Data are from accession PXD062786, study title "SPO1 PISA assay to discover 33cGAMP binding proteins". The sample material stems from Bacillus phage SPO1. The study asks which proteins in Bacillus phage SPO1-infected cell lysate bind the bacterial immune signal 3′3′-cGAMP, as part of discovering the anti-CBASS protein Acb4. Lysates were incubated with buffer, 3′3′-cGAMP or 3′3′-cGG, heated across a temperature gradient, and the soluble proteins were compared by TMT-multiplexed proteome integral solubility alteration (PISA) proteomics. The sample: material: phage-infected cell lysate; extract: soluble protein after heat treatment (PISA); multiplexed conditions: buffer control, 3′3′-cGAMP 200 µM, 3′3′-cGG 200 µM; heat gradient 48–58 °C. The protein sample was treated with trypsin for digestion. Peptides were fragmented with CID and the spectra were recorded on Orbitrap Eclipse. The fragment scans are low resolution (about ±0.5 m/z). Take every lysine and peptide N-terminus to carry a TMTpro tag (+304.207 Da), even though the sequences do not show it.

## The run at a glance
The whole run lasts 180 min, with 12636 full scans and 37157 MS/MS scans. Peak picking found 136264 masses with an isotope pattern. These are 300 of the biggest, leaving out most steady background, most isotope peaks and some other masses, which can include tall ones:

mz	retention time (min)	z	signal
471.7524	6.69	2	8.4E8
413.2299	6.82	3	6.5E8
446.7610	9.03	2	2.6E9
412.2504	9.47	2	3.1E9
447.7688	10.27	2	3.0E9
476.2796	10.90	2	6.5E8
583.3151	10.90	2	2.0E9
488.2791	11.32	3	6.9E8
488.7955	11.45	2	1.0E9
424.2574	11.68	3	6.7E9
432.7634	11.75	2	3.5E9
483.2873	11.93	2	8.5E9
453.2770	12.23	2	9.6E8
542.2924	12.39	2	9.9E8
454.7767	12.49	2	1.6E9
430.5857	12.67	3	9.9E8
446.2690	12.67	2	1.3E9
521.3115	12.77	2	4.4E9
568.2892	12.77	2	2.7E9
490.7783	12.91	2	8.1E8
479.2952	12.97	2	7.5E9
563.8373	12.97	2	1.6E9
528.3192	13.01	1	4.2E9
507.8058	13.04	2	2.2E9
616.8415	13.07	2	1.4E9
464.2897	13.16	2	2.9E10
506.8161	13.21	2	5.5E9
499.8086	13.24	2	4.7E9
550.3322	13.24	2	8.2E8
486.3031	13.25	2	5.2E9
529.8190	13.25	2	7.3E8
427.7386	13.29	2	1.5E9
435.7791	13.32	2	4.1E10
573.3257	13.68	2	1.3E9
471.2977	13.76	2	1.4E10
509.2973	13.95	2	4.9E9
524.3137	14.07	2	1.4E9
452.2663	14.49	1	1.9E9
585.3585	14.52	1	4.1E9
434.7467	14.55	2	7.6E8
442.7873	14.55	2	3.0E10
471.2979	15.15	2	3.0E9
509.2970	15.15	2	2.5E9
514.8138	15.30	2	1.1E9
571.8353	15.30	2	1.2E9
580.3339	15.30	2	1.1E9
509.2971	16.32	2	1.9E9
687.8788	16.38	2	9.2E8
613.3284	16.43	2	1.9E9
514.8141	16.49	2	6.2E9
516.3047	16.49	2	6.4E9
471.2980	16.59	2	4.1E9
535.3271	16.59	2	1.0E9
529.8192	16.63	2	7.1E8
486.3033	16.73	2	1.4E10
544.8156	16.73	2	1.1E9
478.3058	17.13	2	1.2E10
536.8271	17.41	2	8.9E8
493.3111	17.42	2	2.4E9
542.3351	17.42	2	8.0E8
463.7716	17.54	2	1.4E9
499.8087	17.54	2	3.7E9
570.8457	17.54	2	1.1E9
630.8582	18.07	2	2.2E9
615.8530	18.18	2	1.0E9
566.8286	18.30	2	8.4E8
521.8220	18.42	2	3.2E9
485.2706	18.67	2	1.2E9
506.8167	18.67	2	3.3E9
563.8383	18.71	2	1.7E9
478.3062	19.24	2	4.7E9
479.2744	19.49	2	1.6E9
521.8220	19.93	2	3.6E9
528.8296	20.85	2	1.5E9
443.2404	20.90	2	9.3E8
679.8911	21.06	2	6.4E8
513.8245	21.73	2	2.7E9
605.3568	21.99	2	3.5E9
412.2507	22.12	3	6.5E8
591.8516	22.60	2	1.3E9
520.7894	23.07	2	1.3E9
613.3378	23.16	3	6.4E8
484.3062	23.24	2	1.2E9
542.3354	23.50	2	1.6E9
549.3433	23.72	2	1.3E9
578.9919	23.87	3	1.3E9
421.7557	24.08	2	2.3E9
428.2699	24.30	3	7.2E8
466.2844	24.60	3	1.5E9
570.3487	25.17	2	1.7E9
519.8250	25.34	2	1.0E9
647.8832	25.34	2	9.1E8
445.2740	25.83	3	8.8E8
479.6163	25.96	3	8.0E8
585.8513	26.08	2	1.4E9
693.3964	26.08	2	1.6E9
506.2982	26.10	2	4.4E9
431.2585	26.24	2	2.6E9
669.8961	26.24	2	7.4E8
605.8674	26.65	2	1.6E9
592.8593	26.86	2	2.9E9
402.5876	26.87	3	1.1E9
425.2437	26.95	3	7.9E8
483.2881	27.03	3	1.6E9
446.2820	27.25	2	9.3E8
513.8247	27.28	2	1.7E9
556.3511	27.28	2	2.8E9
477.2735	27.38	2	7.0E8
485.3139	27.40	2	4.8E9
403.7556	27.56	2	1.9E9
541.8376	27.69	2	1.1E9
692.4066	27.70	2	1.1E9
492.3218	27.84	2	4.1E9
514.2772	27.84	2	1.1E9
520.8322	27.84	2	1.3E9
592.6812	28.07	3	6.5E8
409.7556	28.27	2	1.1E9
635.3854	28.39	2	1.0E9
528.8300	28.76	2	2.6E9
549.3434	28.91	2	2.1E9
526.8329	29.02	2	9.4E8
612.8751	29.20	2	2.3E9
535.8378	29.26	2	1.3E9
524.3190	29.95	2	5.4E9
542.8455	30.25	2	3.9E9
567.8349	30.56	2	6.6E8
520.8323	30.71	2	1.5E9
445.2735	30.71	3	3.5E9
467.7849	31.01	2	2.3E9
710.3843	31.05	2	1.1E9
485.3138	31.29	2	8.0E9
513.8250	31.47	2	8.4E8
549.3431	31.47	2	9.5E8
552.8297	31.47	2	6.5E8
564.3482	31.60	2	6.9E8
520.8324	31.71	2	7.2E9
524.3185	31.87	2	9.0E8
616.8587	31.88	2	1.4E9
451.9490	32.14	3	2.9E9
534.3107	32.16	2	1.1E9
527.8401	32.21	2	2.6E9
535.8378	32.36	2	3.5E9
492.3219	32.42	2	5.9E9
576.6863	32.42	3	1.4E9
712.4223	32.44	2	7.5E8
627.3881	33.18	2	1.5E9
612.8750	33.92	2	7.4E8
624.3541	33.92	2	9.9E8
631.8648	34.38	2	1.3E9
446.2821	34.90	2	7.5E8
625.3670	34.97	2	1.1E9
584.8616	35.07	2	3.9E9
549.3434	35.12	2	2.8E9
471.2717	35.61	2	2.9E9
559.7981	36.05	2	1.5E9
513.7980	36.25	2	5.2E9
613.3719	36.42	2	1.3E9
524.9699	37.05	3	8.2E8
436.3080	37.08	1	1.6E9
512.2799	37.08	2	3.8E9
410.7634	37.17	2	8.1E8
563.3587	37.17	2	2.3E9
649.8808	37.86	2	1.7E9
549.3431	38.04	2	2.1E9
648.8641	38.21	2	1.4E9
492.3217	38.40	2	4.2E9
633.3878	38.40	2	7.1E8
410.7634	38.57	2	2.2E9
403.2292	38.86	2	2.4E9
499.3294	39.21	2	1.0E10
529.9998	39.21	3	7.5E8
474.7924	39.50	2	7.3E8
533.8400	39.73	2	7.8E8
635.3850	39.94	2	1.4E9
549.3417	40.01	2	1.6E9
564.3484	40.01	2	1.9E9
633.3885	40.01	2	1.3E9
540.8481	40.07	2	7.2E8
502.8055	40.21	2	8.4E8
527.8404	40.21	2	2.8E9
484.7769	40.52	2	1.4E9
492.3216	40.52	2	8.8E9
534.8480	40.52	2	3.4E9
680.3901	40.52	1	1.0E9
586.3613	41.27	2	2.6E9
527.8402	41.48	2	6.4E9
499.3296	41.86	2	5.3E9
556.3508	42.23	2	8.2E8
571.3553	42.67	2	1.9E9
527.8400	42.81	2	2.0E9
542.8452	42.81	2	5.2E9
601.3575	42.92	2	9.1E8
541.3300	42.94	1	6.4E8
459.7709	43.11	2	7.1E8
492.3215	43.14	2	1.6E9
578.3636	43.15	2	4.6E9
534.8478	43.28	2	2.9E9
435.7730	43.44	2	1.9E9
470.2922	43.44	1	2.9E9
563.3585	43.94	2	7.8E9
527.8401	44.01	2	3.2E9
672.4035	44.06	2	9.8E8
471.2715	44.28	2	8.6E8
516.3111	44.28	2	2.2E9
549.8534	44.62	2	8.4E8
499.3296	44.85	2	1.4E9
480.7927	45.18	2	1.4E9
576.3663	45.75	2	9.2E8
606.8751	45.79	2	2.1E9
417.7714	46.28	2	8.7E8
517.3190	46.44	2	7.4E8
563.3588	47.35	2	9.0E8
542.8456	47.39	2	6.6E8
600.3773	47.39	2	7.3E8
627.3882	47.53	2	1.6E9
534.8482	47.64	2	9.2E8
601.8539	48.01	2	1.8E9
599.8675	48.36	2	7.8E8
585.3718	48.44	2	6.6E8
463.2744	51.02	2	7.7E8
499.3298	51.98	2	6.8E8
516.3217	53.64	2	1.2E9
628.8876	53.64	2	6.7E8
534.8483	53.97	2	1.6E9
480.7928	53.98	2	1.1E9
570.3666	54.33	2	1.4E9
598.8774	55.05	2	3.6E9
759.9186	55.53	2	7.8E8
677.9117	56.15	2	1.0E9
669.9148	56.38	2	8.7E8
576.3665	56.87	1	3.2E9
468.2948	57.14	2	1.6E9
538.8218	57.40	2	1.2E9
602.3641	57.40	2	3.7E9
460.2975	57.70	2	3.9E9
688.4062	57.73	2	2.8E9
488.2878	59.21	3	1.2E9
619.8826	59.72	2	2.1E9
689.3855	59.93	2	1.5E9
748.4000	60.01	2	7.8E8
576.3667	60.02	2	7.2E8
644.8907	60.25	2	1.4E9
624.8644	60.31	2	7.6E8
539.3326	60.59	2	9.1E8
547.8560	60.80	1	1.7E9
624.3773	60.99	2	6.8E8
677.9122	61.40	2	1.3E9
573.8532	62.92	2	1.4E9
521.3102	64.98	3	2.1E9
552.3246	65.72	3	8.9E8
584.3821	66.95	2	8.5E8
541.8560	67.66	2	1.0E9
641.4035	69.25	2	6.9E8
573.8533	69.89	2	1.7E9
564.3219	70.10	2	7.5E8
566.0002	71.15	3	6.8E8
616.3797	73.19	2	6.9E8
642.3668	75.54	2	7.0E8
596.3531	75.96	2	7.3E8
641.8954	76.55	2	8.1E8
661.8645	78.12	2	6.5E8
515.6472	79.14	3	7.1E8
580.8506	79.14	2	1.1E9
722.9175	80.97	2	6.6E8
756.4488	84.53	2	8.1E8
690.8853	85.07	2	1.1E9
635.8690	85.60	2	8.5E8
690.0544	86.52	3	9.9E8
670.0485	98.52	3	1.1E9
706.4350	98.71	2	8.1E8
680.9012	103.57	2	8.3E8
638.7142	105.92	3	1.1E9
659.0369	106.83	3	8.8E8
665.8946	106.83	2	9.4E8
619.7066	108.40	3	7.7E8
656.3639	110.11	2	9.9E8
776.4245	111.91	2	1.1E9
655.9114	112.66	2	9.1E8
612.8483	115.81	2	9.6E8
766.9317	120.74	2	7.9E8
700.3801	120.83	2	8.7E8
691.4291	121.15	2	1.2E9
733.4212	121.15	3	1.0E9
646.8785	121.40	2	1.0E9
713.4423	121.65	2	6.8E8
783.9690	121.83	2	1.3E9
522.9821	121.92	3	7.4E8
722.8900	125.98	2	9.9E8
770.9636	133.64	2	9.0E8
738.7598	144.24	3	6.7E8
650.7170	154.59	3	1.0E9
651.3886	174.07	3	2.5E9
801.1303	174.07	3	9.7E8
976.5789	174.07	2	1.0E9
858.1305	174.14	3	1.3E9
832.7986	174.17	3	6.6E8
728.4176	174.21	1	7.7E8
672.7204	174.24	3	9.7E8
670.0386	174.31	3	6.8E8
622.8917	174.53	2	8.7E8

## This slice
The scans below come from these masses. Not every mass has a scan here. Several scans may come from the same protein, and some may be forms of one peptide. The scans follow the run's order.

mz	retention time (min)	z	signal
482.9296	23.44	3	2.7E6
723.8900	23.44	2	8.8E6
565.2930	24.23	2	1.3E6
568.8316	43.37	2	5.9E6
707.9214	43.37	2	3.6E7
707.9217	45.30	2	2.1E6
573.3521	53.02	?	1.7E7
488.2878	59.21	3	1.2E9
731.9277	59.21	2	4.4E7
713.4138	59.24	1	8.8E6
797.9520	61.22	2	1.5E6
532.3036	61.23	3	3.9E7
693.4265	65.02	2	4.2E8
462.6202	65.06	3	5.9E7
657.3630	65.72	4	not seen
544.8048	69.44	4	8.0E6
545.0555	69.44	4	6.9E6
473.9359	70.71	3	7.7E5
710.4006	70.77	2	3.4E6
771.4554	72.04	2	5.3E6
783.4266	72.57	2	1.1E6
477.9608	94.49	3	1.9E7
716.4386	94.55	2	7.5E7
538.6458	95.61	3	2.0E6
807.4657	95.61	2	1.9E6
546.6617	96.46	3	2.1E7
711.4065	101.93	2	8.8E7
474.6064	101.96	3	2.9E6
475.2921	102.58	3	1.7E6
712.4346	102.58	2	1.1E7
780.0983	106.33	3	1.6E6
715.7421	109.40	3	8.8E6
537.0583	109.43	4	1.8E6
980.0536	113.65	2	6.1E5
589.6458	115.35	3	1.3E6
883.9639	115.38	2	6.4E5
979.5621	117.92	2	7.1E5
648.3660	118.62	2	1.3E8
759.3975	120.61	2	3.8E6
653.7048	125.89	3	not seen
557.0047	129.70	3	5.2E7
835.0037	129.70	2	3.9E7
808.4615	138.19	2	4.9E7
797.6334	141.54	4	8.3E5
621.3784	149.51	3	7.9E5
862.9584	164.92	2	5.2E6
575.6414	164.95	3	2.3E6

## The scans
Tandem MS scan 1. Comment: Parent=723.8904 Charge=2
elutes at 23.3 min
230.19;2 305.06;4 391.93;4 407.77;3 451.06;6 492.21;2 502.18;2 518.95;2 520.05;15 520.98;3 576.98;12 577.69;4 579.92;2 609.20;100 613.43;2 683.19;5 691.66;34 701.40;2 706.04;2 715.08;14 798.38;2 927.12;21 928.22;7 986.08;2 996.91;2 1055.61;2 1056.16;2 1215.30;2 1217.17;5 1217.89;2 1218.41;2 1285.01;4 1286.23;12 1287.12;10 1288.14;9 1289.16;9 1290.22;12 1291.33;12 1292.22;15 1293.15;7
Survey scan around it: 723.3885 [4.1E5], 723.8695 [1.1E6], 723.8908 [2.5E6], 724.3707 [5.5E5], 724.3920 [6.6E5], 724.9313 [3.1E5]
Peak labels: 391.93 = b1; 451.06 = y1; 492.21 = a2; 502.18 = b2-H2O; 520.05 = b2; 520.98 = b2 13C; 927.12 = y5; 928.22 = y5 13C
Peptide matches:
1. SQPSM[+31.9898]EK (strong)

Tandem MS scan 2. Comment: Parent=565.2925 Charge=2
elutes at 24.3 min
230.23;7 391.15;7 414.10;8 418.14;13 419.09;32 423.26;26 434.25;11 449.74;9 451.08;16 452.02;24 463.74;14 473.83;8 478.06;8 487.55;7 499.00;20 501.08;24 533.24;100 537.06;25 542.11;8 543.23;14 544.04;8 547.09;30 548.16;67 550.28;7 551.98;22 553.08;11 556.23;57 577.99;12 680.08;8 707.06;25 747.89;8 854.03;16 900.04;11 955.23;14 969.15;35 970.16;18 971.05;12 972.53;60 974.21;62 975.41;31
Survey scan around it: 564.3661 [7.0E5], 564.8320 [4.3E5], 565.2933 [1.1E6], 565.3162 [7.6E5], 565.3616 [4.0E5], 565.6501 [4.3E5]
Peak labels: 550.28 = a3; 551.98 = y4; 556.23 = parent-H2O^2; 577.99 = b3; 707.06 = b4; 854.03 = b5; 955.23 = b6
Peptide matches:
1. GSEEFTR (strong)

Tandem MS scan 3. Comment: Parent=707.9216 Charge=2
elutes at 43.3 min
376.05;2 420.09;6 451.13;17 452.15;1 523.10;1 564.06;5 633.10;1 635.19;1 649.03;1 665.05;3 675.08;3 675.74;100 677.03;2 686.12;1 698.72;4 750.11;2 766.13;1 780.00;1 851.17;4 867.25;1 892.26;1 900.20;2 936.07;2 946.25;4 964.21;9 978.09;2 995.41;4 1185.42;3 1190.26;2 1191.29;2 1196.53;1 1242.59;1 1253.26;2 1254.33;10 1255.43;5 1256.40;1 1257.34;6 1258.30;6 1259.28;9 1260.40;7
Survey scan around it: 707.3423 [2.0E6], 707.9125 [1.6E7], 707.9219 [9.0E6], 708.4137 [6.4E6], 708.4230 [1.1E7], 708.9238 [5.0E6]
Peak labels: 420.09 = b1; 451.13 = y1; 452.15 = y1 13C; 564.06 = y2; 665.05 = y3; 698.72 = parent-H2O^2; 750.11 = b4; 851.17 = b5; 946.25 = b6-H2O; 964.21 = b6; 995.41 = y6
Peptide matches:
1. DQTTTIK (very strong)

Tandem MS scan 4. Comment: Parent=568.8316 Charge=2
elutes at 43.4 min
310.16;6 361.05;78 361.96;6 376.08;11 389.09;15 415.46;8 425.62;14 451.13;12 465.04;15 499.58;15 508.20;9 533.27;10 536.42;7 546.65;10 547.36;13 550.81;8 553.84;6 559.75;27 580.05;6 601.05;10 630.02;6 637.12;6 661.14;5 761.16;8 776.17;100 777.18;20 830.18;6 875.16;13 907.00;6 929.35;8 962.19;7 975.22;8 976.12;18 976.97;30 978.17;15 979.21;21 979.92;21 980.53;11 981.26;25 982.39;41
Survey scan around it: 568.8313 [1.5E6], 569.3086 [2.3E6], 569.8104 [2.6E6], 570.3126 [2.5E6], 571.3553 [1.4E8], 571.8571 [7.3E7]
Peak labels: 361.05 = y3; 361.96 = y3 13C; 376.08 = b1; 559.75 = parent-H2O^2; 661.14 = b4; 761.16 = y7; 776.17 = b5; 777.18 = b5 13C; 875.16 = b6; 962.19 = b7
Peptide matches:
1. ASVVDVSR (strong)

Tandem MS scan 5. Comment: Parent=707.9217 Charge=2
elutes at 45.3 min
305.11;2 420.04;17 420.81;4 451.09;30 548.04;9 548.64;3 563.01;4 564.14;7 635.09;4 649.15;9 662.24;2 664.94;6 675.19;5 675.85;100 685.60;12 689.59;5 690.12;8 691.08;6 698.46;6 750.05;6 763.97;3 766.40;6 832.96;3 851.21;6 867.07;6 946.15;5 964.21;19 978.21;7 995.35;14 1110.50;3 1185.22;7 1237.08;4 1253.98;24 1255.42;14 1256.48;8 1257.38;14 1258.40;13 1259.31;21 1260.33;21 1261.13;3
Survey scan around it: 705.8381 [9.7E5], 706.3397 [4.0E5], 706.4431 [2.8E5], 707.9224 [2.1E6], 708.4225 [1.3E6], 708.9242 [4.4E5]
Same precursor as scan 3, but 2 min later. Shared peaks include that scan's b1, b4, b5, b6, y1, y2 and y6.
Peak labels: 420.04 = b1; 451.09 = y1; 548.04 = b2; 564.14 = y2; 649.15 = b3; 750.05 = b4; 766.40 = y4; 851.21 = b5; 946.15 = b6-H2O; 964.21 = b6; 995.35 = y6
Peptide matches:
1. DQTTTIK (very strong)

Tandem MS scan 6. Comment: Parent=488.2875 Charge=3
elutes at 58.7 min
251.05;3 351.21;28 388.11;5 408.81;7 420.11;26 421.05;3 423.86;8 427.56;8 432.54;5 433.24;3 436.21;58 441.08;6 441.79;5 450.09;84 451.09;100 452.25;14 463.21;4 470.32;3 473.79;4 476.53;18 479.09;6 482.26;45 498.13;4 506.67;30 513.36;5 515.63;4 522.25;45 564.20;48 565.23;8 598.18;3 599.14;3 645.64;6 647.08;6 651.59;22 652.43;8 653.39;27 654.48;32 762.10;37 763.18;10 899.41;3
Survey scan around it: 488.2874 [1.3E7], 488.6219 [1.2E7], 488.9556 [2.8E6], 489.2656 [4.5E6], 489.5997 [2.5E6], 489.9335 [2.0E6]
Peak labels: 351.21 = y3^2; 408.81 = y4^2; 420.11 = b1; 421.05 = b1 13C; 441.08 = b5-H2O^2; 450.09 = b5^2; 451.09 = y1; 452.25 = y1 13C; 482.26 = parent-H2O^3; 506.67 = b6^2; 522.25 = y6^2; 564.20 = y2; 565.23 = y2 13C; 647.08 = b3; 762.10 = b4; 763.18 = b4 13C; 899.41 = b5
Peptide matches:
1. DINDHLK (very strong)

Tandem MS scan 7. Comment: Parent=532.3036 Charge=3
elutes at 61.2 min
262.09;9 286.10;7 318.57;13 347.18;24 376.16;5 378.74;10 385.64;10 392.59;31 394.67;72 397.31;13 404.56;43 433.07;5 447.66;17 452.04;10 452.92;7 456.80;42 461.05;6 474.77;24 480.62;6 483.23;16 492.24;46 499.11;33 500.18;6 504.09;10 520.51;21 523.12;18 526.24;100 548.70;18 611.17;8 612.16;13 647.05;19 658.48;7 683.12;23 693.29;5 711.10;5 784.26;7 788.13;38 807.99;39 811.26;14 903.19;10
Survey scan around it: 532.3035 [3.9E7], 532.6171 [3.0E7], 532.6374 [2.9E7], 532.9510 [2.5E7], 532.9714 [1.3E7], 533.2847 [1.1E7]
Peak labels: 376.16 = a1; 378.74 = y10^3; 392.59 = b5^2; 433.07 = a2; 447.66 = b6-H2O^2; 456.80 = b6^2; 461.05 = b2; 474.77 = y8^2; 483.23 = b7-H2O^2; 492.24 = b7^2; 499.11 = y4; 500.18 = y4 13C; 504.09 = a3; 526.24 = parent-H2O^3; 548.70 = b8^2; 612.16 = y5; 647.05 = b4; 683.12 = y6; 711.10 = b11^2; 784.26 = b5; 811.26 = y7
Peptide matches:
1. VGAN[+0.9840]HQALPINR (strong)

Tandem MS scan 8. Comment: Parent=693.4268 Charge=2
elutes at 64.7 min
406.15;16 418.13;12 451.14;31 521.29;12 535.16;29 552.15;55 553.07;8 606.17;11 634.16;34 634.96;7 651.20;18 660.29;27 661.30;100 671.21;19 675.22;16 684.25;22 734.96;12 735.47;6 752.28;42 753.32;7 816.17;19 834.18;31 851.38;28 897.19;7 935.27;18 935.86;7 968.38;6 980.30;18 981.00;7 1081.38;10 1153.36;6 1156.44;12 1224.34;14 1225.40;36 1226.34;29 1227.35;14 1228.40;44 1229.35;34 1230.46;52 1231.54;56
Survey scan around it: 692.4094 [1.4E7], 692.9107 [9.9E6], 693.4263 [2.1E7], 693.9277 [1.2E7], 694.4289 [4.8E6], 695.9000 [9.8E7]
Peak labels: 406.15 = b1; 451.14 = y1; 535.16 = b2 or y2-NH3; 552.15 = y2; 553.07 = y2 13C; 606.17 = a3; 634.16 = b3; 634.96 = b3 13C; 651.20 = y3; 684.25 = parent-H2O^2; 752.28 = y4; 753.32 = y4 13C; 834.18 = b5; 851.38 = y5; 935.27 = b6; 980.30 = y6
Peptide matches:
1. TEVTVTK (very strong)

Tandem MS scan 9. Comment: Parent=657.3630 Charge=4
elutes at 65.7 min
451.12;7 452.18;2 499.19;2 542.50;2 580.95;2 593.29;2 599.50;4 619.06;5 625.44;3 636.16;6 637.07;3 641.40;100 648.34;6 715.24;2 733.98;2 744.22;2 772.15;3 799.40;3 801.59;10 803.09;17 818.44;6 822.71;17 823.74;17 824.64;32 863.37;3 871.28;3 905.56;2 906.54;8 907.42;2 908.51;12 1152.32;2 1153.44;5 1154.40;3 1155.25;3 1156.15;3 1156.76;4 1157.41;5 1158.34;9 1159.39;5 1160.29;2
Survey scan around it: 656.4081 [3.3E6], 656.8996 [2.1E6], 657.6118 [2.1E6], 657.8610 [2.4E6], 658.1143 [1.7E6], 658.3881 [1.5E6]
Peak labels: 599.50 = y5^2; 772.15 = y8^2
Peptide matches:
1. REM[+15.9949]FAETDETVNKK (strong)

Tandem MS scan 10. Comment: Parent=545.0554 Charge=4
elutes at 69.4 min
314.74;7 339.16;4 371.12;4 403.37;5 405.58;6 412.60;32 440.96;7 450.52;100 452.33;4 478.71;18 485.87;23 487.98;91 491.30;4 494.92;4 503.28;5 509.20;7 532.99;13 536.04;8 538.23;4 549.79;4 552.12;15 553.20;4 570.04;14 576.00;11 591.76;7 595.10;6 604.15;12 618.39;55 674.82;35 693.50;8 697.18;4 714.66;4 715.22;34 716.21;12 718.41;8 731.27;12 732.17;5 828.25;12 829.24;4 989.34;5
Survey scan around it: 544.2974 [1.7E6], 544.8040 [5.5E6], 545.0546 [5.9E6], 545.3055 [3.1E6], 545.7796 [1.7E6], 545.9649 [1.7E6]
Peak labels: 371.12 = b4^2; 412.60 = b8^3; 450.52 = b9^3; 485.87 = b6^2; 487.98 = b10^3; 549.79 = b7^2; 552.12 = y2; 553.20 = y2 13C; 576.00 = b12^3; 604.15 = y7^2; 618.39 = b8^2; 674.82 = b9^2; 697.18 = y3-H2O; 715.22 = y3; 716.21 = y3 13C; 718.41 = y9^2; 731.27 = b10^2; 828.25 = y4; 829.24 = y4 13C
Peptide matches:
1. GEHINDQHIIYTK with an M+1 precursor (very strong)

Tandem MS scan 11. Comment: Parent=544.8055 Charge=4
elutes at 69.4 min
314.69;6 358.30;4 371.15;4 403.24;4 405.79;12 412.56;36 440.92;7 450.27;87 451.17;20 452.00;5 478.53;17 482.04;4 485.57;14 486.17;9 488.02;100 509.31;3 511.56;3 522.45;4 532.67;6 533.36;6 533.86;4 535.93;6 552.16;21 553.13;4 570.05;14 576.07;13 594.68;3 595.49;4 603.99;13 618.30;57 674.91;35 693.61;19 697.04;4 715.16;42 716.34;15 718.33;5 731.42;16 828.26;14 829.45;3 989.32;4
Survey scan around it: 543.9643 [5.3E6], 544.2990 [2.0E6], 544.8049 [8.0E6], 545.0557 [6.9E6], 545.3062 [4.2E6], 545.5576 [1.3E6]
Peak labels: 314.69 = b3^2; 371.15 = b4^2; 412.56 = b8^3; 450.27 = b9^3; 485.57 = b6^2; 488.02 = b10^3; 552.16 = y2; 553.13 = y2 13C; 576.07 = b12^3; 594.68 = y7-H2O^2; 603.99 = y7^2; 618.30 = b8^2; 674.91 = b9^2; 715.16 = y3; 716.34 = y3 13C; 718.33 = y9^2; 731.42 = b10^2; 828.26 = y4; 829.45 = y4 13C
Peptide matches:
1. GEHINDQHIIYTK (very strong)

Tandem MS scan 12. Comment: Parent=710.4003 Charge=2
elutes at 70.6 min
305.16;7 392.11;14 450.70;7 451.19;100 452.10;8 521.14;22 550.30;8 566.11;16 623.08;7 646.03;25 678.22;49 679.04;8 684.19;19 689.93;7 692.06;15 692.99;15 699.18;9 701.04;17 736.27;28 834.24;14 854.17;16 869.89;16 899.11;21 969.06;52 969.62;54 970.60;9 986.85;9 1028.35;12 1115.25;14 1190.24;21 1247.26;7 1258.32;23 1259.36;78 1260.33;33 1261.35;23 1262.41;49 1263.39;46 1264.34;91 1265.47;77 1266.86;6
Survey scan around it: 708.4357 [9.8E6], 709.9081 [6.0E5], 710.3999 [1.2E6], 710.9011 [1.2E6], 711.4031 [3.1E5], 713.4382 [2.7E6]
Peak labels: 392.11 = b1; 450.70 = y5^2; 451.19 = y1; 452.10 = y1 13C; 521.14 = b2; 566.11 = y2; 684.19 = b3; 701.04 = parent-H2O^2; 736.27 = y4; 854.17 = b5; 899.11 = y5; 1028.35 = y6
Peptide matches:
1. SEYGLDK (very strong)

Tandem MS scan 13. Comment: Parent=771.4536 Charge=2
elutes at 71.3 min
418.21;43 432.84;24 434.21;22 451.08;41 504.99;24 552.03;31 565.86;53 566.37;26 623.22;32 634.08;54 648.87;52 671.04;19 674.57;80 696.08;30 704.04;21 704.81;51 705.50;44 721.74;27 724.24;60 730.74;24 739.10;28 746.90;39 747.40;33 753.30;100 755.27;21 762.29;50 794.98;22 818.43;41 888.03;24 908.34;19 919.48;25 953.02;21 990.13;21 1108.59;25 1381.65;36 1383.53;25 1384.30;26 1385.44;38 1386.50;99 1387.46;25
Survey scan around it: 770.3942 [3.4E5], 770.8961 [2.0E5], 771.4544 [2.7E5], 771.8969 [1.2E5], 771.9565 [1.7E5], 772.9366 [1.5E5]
Peak labels: 434.21 = b1 or y1-NH3; 451.08 = y1; 504.99 = b2; 552.03 = y2; 623.22 = y3; 634.08 = b3; 724.24 = y4; 747.40 = b4; 762.29 = parent-H2O^2; 818.43 = b5; 908.34 = y6; 919.48 = b6; 990.13 = b7; 1108.59 = y8
Peptide matches:
1. EAELATATK (very strong)

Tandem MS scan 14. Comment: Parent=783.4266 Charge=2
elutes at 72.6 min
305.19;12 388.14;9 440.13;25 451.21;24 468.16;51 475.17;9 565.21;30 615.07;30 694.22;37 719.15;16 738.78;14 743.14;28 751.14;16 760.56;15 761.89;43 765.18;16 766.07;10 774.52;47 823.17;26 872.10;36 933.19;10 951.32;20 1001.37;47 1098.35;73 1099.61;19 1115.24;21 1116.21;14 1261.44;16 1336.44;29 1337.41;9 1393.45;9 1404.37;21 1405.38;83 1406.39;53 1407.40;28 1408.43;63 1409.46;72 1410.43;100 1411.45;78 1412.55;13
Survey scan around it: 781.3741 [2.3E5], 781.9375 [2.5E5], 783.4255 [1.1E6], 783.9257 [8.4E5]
Peak labels: 440.13 = a1; 451.21 = y1; 468.16 = b1; 565.21 = y2; 615.07 = b2; 694.22 = y3; 743.14 = b3; 774.52 = parent-H2O^2; 823.17 = y4; 872.10 = b4; 951.32 = y5; 1001.37 = b5; 1098.35 = y6; 1115.24 = b6; 1116.21 = b6 13C
Peptide matches:
1. YFQEENK (very strong)

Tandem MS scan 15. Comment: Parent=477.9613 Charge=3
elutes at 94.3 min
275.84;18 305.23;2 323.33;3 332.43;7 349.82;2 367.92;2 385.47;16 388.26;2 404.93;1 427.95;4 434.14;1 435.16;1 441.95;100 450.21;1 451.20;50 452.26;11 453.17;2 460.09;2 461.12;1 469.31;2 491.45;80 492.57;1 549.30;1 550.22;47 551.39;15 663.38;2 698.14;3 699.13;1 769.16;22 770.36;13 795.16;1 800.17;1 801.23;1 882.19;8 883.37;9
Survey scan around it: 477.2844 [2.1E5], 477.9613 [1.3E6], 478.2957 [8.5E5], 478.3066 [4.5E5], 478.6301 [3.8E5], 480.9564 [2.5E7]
Peak labels: 275.84 = y2^2; 332.43 = y3^2; 367.92 = y4^2; 385.47 = b4^2; 441.95 = b5^2; 451.20 = y1; 452.26 = y1 13C; 491.45 = b6^2; 550.22 = y2; 551.39 = y2 13C; 698.14 = b3; 699.13 = b3 13C; 769.16 = b4; 882.19 = b5
Peptide matches:
1. TYEAIVK (very strong)

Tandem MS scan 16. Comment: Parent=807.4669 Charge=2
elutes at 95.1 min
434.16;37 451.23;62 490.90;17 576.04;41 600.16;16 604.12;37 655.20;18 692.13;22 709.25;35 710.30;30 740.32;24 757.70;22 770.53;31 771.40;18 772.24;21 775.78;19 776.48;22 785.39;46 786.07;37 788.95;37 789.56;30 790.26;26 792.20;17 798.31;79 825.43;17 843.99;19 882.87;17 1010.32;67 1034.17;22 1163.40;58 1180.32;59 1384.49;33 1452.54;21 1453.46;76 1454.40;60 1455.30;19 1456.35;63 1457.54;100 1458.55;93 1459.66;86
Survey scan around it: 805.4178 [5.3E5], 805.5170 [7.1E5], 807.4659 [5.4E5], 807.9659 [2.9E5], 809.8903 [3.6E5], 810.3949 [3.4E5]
Peak labels: 434.16 = b1; 451.23 = y1; 490.90 = b2; 576.04 = a3; 604.12 = b3; 692.13 = y3-NH3; 709.25 = y3; 792.20 = y4-H2O; 798.31 = parent-H2O^2; 1010.32 = y6; 1034.17 = b7; 1163.40 = b8; 1180.32 = y8
Peptide matches:
1. EGLSLTEEK (strong)

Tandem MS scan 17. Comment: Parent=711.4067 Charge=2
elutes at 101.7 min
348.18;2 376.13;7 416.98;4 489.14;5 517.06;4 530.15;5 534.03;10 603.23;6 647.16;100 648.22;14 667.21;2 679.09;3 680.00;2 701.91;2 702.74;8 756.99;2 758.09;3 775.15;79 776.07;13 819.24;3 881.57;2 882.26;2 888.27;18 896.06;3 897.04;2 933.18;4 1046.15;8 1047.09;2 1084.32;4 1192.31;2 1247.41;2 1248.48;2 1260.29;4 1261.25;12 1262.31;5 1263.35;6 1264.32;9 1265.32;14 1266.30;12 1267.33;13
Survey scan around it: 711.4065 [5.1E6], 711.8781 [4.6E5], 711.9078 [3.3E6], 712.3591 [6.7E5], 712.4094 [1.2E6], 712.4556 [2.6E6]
Peak labels: 348.18 = a1; 376.13 = b1; 489.14 = b2; 517.06 = y4-NH3; 534.03 = y4; 603.23 = b3; 647.16 = y5; 648.22 = y5 13C; 756.99 = b5-H2O; 758.09 = b5-NH3; 775.15 = b5; 776.07 = b5 13C; 819.24 = y7; 888.27 = b6; 933.18 = y8; 1046.15 = y9; 1047.09 = y9 13C; 1084.32 = b8; 1247.41 = b9
Peptide matches:
1. ALNGDIPVYR (very strong)

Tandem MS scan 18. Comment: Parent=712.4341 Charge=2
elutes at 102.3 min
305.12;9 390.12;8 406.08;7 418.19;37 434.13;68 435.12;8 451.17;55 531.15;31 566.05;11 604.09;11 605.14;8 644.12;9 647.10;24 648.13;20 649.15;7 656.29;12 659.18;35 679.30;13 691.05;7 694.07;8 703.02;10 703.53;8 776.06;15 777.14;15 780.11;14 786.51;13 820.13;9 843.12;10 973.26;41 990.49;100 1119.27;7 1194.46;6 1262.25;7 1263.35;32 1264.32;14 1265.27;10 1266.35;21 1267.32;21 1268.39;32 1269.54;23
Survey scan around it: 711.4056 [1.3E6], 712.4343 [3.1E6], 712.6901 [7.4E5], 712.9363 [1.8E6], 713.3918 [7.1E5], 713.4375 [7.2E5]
Peak labels: 406.08 = a1; 434.13 = b1; 435.12 = b1 13C; 451.17 = y1; 531.15 = b2; 644.12 = b3; 679.30 = y3; 703.53 = parent-H2O^2; 990.49 = y6
Peptide matches:
1. EPLTLDK (very strong)

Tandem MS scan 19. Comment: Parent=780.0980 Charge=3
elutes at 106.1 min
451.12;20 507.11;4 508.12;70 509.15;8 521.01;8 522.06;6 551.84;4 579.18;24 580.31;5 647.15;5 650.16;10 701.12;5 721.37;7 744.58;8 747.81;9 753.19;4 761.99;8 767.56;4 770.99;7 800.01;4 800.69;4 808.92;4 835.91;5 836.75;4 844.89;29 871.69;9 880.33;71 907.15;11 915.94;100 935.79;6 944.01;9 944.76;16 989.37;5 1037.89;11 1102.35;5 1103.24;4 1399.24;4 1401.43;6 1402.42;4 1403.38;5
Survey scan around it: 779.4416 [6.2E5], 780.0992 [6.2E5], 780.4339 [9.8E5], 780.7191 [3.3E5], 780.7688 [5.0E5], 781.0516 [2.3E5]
Peak labels: 451.12 = y1; 508.12 = y2; 509.15 = y2 13C; 579.18 = y3; 580.31 = y3 13C; 650.16 = y4; 701.12 = b10^2; 721.37 = y5; 744.58 = b11^2; 835.91 = b13-H2O^2; 844.89 = b13^2; 871.69 = b14-H2O^2 or b14-NH3^2; 880.33 = b14^2; 915.94 = b15^2; 944.76 = b16^2; 989.37 = b6; 1102.35 = b7; 1103.24 = b7 13C; 1401.43 = b10; 1402.42 = b10 13C
Peptide matches:
1. EINSQLLNGQSEAAAGK (very strong)

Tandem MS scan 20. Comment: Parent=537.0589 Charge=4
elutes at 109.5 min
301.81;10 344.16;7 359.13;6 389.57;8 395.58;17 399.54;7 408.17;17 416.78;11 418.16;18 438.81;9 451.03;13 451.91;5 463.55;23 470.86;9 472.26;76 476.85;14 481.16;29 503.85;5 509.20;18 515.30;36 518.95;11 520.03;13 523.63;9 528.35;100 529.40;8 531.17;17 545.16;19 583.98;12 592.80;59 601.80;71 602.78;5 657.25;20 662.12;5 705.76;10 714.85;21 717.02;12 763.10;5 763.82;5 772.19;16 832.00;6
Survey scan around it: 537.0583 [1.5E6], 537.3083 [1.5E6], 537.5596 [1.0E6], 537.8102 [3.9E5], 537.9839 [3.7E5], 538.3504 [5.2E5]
Peak labels: 344.16 = y3^2; 395.58 = y7^3; 408.17 = y4^2; 418.16 = b1; 451.03 = y1; 451.91 = y1 13C; 472.26 = b6-H2O^2 or y5^2; 476.85 = y9^3; 481.16 = b6^2; 515.30 = y10^3; 528.35 = y6^2; 531.17 = b2; 545.16 = b7^2; 592.80 = y7^2; 601.80 = b8^2; 657.25 = y8^2; 714.85 = y9^2; 772.19 = y10^2
Peptide matches:
1. LLADDEQLQQHVK (very strong)

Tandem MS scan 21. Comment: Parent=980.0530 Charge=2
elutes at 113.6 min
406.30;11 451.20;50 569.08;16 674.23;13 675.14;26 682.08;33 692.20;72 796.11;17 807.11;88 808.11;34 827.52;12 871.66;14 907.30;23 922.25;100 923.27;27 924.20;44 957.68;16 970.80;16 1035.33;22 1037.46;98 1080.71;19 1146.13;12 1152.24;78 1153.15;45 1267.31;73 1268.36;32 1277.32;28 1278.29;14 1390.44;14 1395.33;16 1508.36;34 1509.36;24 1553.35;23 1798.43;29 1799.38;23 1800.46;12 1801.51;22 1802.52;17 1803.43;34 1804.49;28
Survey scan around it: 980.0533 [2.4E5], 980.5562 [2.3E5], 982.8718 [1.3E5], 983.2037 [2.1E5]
Peak labels: 451.20 = y1; 569.08 = b2; 674.23 = y3-H2O; 675.14 = y3-NH3; 682.08 = b3; 692.20 = y3; 796.11 = b4; 807.11 = y4; 808.11 = y4 13C; 907.30 = b5-NH3; 922.25 = y5; 923.27 = y5 13C; 924.20 = b5; 970.80 = parent-H2O^2; 1035.33 = y6; 1037.46 = b6; 1152.24 = b7; 1153.15 = b7 13C; 1267.31 = b8; 1268.36 = b8 13C; 1277.32 = y8; 1278.29 = y8 13C; 1390.44 = y9; 1395.33 = b9; 1508.36 = b10; 1509.36 = b10 13C; 1553.35 = y10
Peptide matches:
1. TYINQLN[+0.9840]DQIK (very strong)

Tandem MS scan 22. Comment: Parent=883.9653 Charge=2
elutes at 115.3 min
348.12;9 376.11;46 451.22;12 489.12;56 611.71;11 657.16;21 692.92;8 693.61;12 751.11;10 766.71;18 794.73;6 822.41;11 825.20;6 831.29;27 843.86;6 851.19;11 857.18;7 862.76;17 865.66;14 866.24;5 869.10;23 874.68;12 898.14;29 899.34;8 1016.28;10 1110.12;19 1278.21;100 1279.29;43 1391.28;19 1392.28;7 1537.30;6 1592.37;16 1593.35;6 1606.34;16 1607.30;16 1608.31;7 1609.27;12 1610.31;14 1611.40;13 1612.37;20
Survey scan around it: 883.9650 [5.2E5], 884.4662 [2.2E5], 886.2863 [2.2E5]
Peak labels: 348.12 = a1; 376.11 = y7^2 or b1; 489.12 = b2; 657.16 = b4; 751.11 = y7; 851.19 = b6-H2O; 869.10 = b6; 874.68 = parent-H2O^2; 898.14 = y8; 899.34 = y8 13C; 1016.28 = b7; 1110.12 = y10; 1278.21 = y12; 1279.29 = y12 13C; 1391.28 = y13; 1392.28 = y13 13C; 1592.37 = b13; 1593.35 = b13 13C
Peptide matches:
1. ALPAPDFSTSVSDR (strong)

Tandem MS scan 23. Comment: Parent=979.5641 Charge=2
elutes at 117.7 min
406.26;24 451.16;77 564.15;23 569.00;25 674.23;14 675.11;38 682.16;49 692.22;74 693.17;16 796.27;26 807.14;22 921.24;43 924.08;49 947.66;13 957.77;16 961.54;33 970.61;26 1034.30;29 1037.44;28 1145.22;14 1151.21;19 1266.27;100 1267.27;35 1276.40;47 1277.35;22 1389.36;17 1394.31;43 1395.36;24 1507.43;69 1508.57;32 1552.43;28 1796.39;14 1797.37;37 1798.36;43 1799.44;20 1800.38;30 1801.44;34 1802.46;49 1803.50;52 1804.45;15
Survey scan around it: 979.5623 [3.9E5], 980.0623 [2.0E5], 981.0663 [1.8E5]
Relative to scan 21, the neutral mass is about 0.98 Da lighter. Recurring here: scan 21's b2, b3, b4, b5, b6, y1, y3 and y4.
Peak labels: 406.26 = b1; 451.16 = y1; 564.15 = y2; 569.00 = b2; 674.23 = y3-H2O; 682.16 = b3; 692.22 = y3; 693.17 = y3 13C; 796.27 = b4; 807.14 = y4; 921.24 = y5; 924.08 = b5; 1034.30 = y6; 1037.44 = b6; 1145.22 = y7-NH3; 1151.21 = b7; 1266.27 = b8; 1267.27 = b8 13C; 1276.40 = y8; 1277.35 = y8 13C; 1389.36 = y9; 1394.31 = b9; 1395.36 = b9 13C; 1507.43 = b10; 1508.57 = b10 13C; 1552.43 = y10
Peptide matches:
1. TYINQLNDQIK (very strong)

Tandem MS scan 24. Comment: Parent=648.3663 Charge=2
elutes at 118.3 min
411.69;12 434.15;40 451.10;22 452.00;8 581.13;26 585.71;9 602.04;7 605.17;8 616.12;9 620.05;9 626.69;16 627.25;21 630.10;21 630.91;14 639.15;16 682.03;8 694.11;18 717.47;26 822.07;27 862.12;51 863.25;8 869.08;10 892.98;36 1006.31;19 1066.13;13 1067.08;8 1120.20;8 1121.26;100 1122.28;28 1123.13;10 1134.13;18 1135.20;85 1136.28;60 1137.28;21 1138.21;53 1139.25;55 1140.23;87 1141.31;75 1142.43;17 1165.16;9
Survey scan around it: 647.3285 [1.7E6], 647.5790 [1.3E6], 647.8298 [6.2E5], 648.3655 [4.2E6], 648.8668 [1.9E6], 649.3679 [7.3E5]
Peak labels: 434.15 = b1; 581.13 = b2; 602.04 = y5; 639.15 = parent-H2O^2; 694.11 = b3; 822.07 = b4; 862.12 = y7; 863.25 = y7 13C; 1006.31 = b6; 1121.26 = b7; 1122.28 = b7 13C
Peptide matches:
1. EFLQAIDR (strong)

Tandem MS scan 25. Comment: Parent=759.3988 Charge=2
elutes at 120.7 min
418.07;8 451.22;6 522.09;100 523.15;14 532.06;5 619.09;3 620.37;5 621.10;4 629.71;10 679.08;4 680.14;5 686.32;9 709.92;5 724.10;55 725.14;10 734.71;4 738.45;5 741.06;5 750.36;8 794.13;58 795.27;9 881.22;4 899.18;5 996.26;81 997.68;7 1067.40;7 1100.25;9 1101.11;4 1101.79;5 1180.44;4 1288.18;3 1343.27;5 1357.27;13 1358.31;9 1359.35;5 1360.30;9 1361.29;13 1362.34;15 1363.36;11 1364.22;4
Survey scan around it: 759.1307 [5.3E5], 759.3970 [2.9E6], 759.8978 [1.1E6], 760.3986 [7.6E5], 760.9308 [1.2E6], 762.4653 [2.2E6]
Peak labels: 418.07 = b1; 451.22 = y3; 522.09 = y4; 523.15 = y4 13C; 532.06 = b2; 619.09 = y5-H2O; 679.08 = b3; 724.10 = y6; 725.14 = y6 13C; 750.36 = parent-H2O^2; 794.13 = b4; 795.27 = b4 13C; 881.22 = b5; 996.26 = b6; 1067.40 = b7; 1100.25 = y9; 1101.11 = y9 13C; 1180.44 = b8
Peptide matches:
1. LNFDSN[+0.9840]ALYR (very strong)

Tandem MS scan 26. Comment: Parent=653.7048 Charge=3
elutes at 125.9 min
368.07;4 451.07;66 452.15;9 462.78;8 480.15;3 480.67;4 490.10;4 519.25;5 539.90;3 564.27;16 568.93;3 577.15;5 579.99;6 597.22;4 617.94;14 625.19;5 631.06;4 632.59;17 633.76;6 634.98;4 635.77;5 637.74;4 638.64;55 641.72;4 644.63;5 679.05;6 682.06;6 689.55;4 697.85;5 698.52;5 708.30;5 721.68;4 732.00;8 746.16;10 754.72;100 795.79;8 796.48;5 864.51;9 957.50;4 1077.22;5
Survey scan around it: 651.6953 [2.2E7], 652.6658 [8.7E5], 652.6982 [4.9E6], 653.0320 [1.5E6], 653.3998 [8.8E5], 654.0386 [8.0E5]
Compared with scan 23, this peptide measures about 0.98 Da heavier. Shared peaks include that scan's b4, y1 and y2.
Peak labels: 451.07 = y1; 452.15 = y1 13C; 462.78 = b5^2; 519.25 = b6^2; 564.27 = y2; 746.16 = b10-H2O^2 or b10-NH3^2; 754.72 = b10^2; 796.48 = b4
Peptide matches:
1. TYINQLN[+0.9840]DQIK (weak)
2. TYINQLNDQ[+0.9840]IK (very weak)

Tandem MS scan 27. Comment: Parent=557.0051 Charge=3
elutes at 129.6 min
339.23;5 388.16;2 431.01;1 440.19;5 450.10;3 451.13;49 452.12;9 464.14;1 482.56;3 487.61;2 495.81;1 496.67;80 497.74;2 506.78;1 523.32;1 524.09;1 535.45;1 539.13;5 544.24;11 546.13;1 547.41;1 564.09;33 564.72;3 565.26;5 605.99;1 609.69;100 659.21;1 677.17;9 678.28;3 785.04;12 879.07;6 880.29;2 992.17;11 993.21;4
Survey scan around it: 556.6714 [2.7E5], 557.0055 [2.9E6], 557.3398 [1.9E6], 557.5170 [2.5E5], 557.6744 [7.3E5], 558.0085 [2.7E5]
Peak labels: 339.23 = y3^2; 440.19 = b6^2; 451.13 = y1; 452.12 = y1 13C; 487.61 = b7-H2O^2; 496.67 = b7^2; 544.24 = b8-H2O^2; 564.09 = y2; 609.69 = b9^2; 677.17 = y3; 678.28 = y3 13C; 879.07 = b6; 992.17 = b7; 993.21 = b7 13C
Peptide matches:
1. DSVGTDIILK (very strong)

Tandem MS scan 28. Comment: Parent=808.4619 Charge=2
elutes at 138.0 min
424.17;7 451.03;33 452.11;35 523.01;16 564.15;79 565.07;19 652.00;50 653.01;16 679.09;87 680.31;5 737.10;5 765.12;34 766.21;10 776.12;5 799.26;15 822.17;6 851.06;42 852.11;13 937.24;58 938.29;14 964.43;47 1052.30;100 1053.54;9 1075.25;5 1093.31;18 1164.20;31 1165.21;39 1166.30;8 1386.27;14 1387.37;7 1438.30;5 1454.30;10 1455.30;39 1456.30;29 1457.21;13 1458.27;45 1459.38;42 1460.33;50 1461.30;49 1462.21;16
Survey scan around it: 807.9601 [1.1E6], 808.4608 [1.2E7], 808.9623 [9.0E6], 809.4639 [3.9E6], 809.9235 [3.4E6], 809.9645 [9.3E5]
Peak labels: 424.17 = a1; 451.03 = y1; 452.11 = b1; 523.01 = b2; 564.15 = y2; 565.07 = y2 13C; 652.00 = b3; 653.01 = b3 13C; 679.09 = y3; 737.10 = a4; 765.12 = b4; 766.21 = b4 13C; 776.12 = y4-H2O; 799.26 = parent-H2O^2; 822.17 = b5; 851.06 = y5; 852.11 = y5 13C; 937.24 = b6; 938.29 = b6 13C; 964.43 = y6; 1052.30 = b7; 1075.25 = y7-H2O; 1093.31 = y7; 1164.20 = y8; 1165.21 = b8; 1166.30 = b8 13C
Peptide matches:
1. FAEIGDDLK (very strong)

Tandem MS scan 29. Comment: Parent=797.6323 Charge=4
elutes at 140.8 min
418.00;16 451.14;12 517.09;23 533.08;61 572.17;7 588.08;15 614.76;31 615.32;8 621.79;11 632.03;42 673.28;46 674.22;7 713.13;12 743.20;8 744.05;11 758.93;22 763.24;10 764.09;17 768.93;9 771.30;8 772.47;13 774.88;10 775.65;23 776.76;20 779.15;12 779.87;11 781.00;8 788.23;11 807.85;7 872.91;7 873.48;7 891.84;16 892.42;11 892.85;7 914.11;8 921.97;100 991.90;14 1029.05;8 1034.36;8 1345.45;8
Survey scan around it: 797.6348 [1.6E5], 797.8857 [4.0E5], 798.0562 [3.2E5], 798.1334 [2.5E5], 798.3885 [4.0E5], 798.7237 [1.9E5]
Peak labels: 451.14 = y1; 614.76 = y13^3; 673.28 = b10^2; 763.24 = y10^2; 764.09 = b5; 771.30 = y4-NH3; 788.23 = y4; 873.48 = y12^2; 921.97 = y13^2; 991.90 = y15-H2O^2; 1345.45 = b10
Peptide matches:
1. DTATAFFEGTPGYEEQM[+15.9949]FGEHAK (strong)

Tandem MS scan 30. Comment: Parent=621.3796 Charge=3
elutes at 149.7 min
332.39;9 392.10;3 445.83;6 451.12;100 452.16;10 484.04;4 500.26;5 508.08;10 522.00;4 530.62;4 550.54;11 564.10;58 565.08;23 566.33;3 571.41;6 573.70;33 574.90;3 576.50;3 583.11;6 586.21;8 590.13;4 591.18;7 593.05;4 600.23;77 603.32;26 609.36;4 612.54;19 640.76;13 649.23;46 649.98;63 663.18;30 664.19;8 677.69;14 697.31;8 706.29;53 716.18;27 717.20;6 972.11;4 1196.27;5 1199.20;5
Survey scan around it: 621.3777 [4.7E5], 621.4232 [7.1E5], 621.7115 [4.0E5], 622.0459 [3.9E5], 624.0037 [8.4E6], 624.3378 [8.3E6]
Peak labels: 332.39 = y3^2; 451.12 = y1; 452.16 = y1 13C; 522.00 = b7^2; 550.54 = b8^2; 564.10 = y2; 565.08 = y2 13C; 573.70 = y8^2; 586.21 = b3-NH3; 591.18 = b9-H2O^2; 600.23 = b9^2; 603.32 = b3; 640.76 = b10-H2O^2; 649.98 = b10^2; 663.18 = y3; 664.19 = y3 13C; 677.69 = y10-H2O^2; 697.31 = b11-H2O^2; 706.29 = b11^2; 716.18 = b4; 717.20 = b4 13C
Peptide matches:
1. QGILPDN[+0.9840]GVVLK (moderate)

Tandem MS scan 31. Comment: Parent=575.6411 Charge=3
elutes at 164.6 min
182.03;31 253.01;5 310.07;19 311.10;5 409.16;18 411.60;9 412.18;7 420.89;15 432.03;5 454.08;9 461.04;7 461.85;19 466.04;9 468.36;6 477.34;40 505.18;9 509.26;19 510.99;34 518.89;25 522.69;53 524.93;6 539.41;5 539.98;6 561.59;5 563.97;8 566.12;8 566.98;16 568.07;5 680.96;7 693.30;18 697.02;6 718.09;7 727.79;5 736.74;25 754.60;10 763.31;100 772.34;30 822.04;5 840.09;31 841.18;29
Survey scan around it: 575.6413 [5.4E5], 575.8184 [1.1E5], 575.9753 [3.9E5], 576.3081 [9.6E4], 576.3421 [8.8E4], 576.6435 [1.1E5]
Peak labels: 182.03 = y1; 253.01 = y2; 510.99 = y5; 522.69 = b8^2; 693.30 = b12^2; 736.74 = b13^2; 763.31 = b14-H2O^2; 772.34 = b14^2
Peptide matches:
1. GGGEIVNLLGNGSAY (strong)

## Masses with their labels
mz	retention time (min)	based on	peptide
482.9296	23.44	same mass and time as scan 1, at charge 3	SQPSM[+31.9898]EK
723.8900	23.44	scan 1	SQPSM[+31.9898]EK
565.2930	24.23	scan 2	GSEEFTR
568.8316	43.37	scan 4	ASVVDVSR
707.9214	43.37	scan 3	DQTTTIK
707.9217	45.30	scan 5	DQTTTIK
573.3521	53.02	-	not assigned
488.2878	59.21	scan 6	DINDHLK
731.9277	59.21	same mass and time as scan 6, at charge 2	DINDHLK
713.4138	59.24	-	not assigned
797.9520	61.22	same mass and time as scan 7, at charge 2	VGAN[+0.9840]HQALPINR
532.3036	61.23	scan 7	VGAN[+0.9840]HQALPINR
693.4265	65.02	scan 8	TEVTVTK
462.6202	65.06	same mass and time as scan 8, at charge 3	TEVTVTK
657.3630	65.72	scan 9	REM[+15.9949]FAETDETVNKK
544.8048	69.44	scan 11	GEHINDQHIIYTK
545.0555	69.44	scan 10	GEHINDQHIIYTK with an M+1 precursor
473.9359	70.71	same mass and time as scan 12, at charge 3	SEYGLDK
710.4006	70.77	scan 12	SEYGLDK
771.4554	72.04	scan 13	EAELATATK
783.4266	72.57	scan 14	YFQEENK
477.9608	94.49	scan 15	TYEAIVK
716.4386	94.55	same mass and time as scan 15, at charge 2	TYEAIVK
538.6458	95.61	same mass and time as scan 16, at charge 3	EGLSLTEEK
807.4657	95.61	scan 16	EGLSLTEEK
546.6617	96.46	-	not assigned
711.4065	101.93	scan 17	ALNGDIPVYR
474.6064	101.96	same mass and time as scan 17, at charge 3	ALNGDIPVYR
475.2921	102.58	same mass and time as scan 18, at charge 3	EPLTLDK
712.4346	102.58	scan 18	EPLTLDK
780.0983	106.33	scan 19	EINSQLLNGQSEAAAGK
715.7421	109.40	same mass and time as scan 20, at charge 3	LLADDEQLQQHVK
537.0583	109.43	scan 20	LLADDEQLQQHVK
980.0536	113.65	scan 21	TYINQLN[+0.9840]DQIK
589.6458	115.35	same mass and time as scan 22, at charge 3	ALPAPDFSTSVSDR
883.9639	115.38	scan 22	ALPAPDFSTSVSDR
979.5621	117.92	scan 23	TYINQLNDQIK
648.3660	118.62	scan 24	EFLQAIDR
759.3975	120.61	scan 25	LNFDSN[+0.9840]ALYR
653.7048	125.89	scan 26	TYINQLN[+0.9840]DQIK (uncertain)
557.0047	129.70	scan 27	DSVGTDIILK
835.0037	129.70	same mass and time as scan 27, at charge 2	DSVGTDIILK
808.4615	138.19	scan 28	FAEIGDDLK
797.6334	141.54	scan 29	DTATAFFEGTPGYEEQM[+15.9949]FGEHAK
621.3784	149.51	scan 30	QGILPDN[+0.9840]GVVLK (uncertain)
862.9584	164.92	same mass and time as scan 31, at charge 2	GGGEIVNLLGNGSAY
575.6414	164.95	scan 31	GGGEIVNLLGNGSAY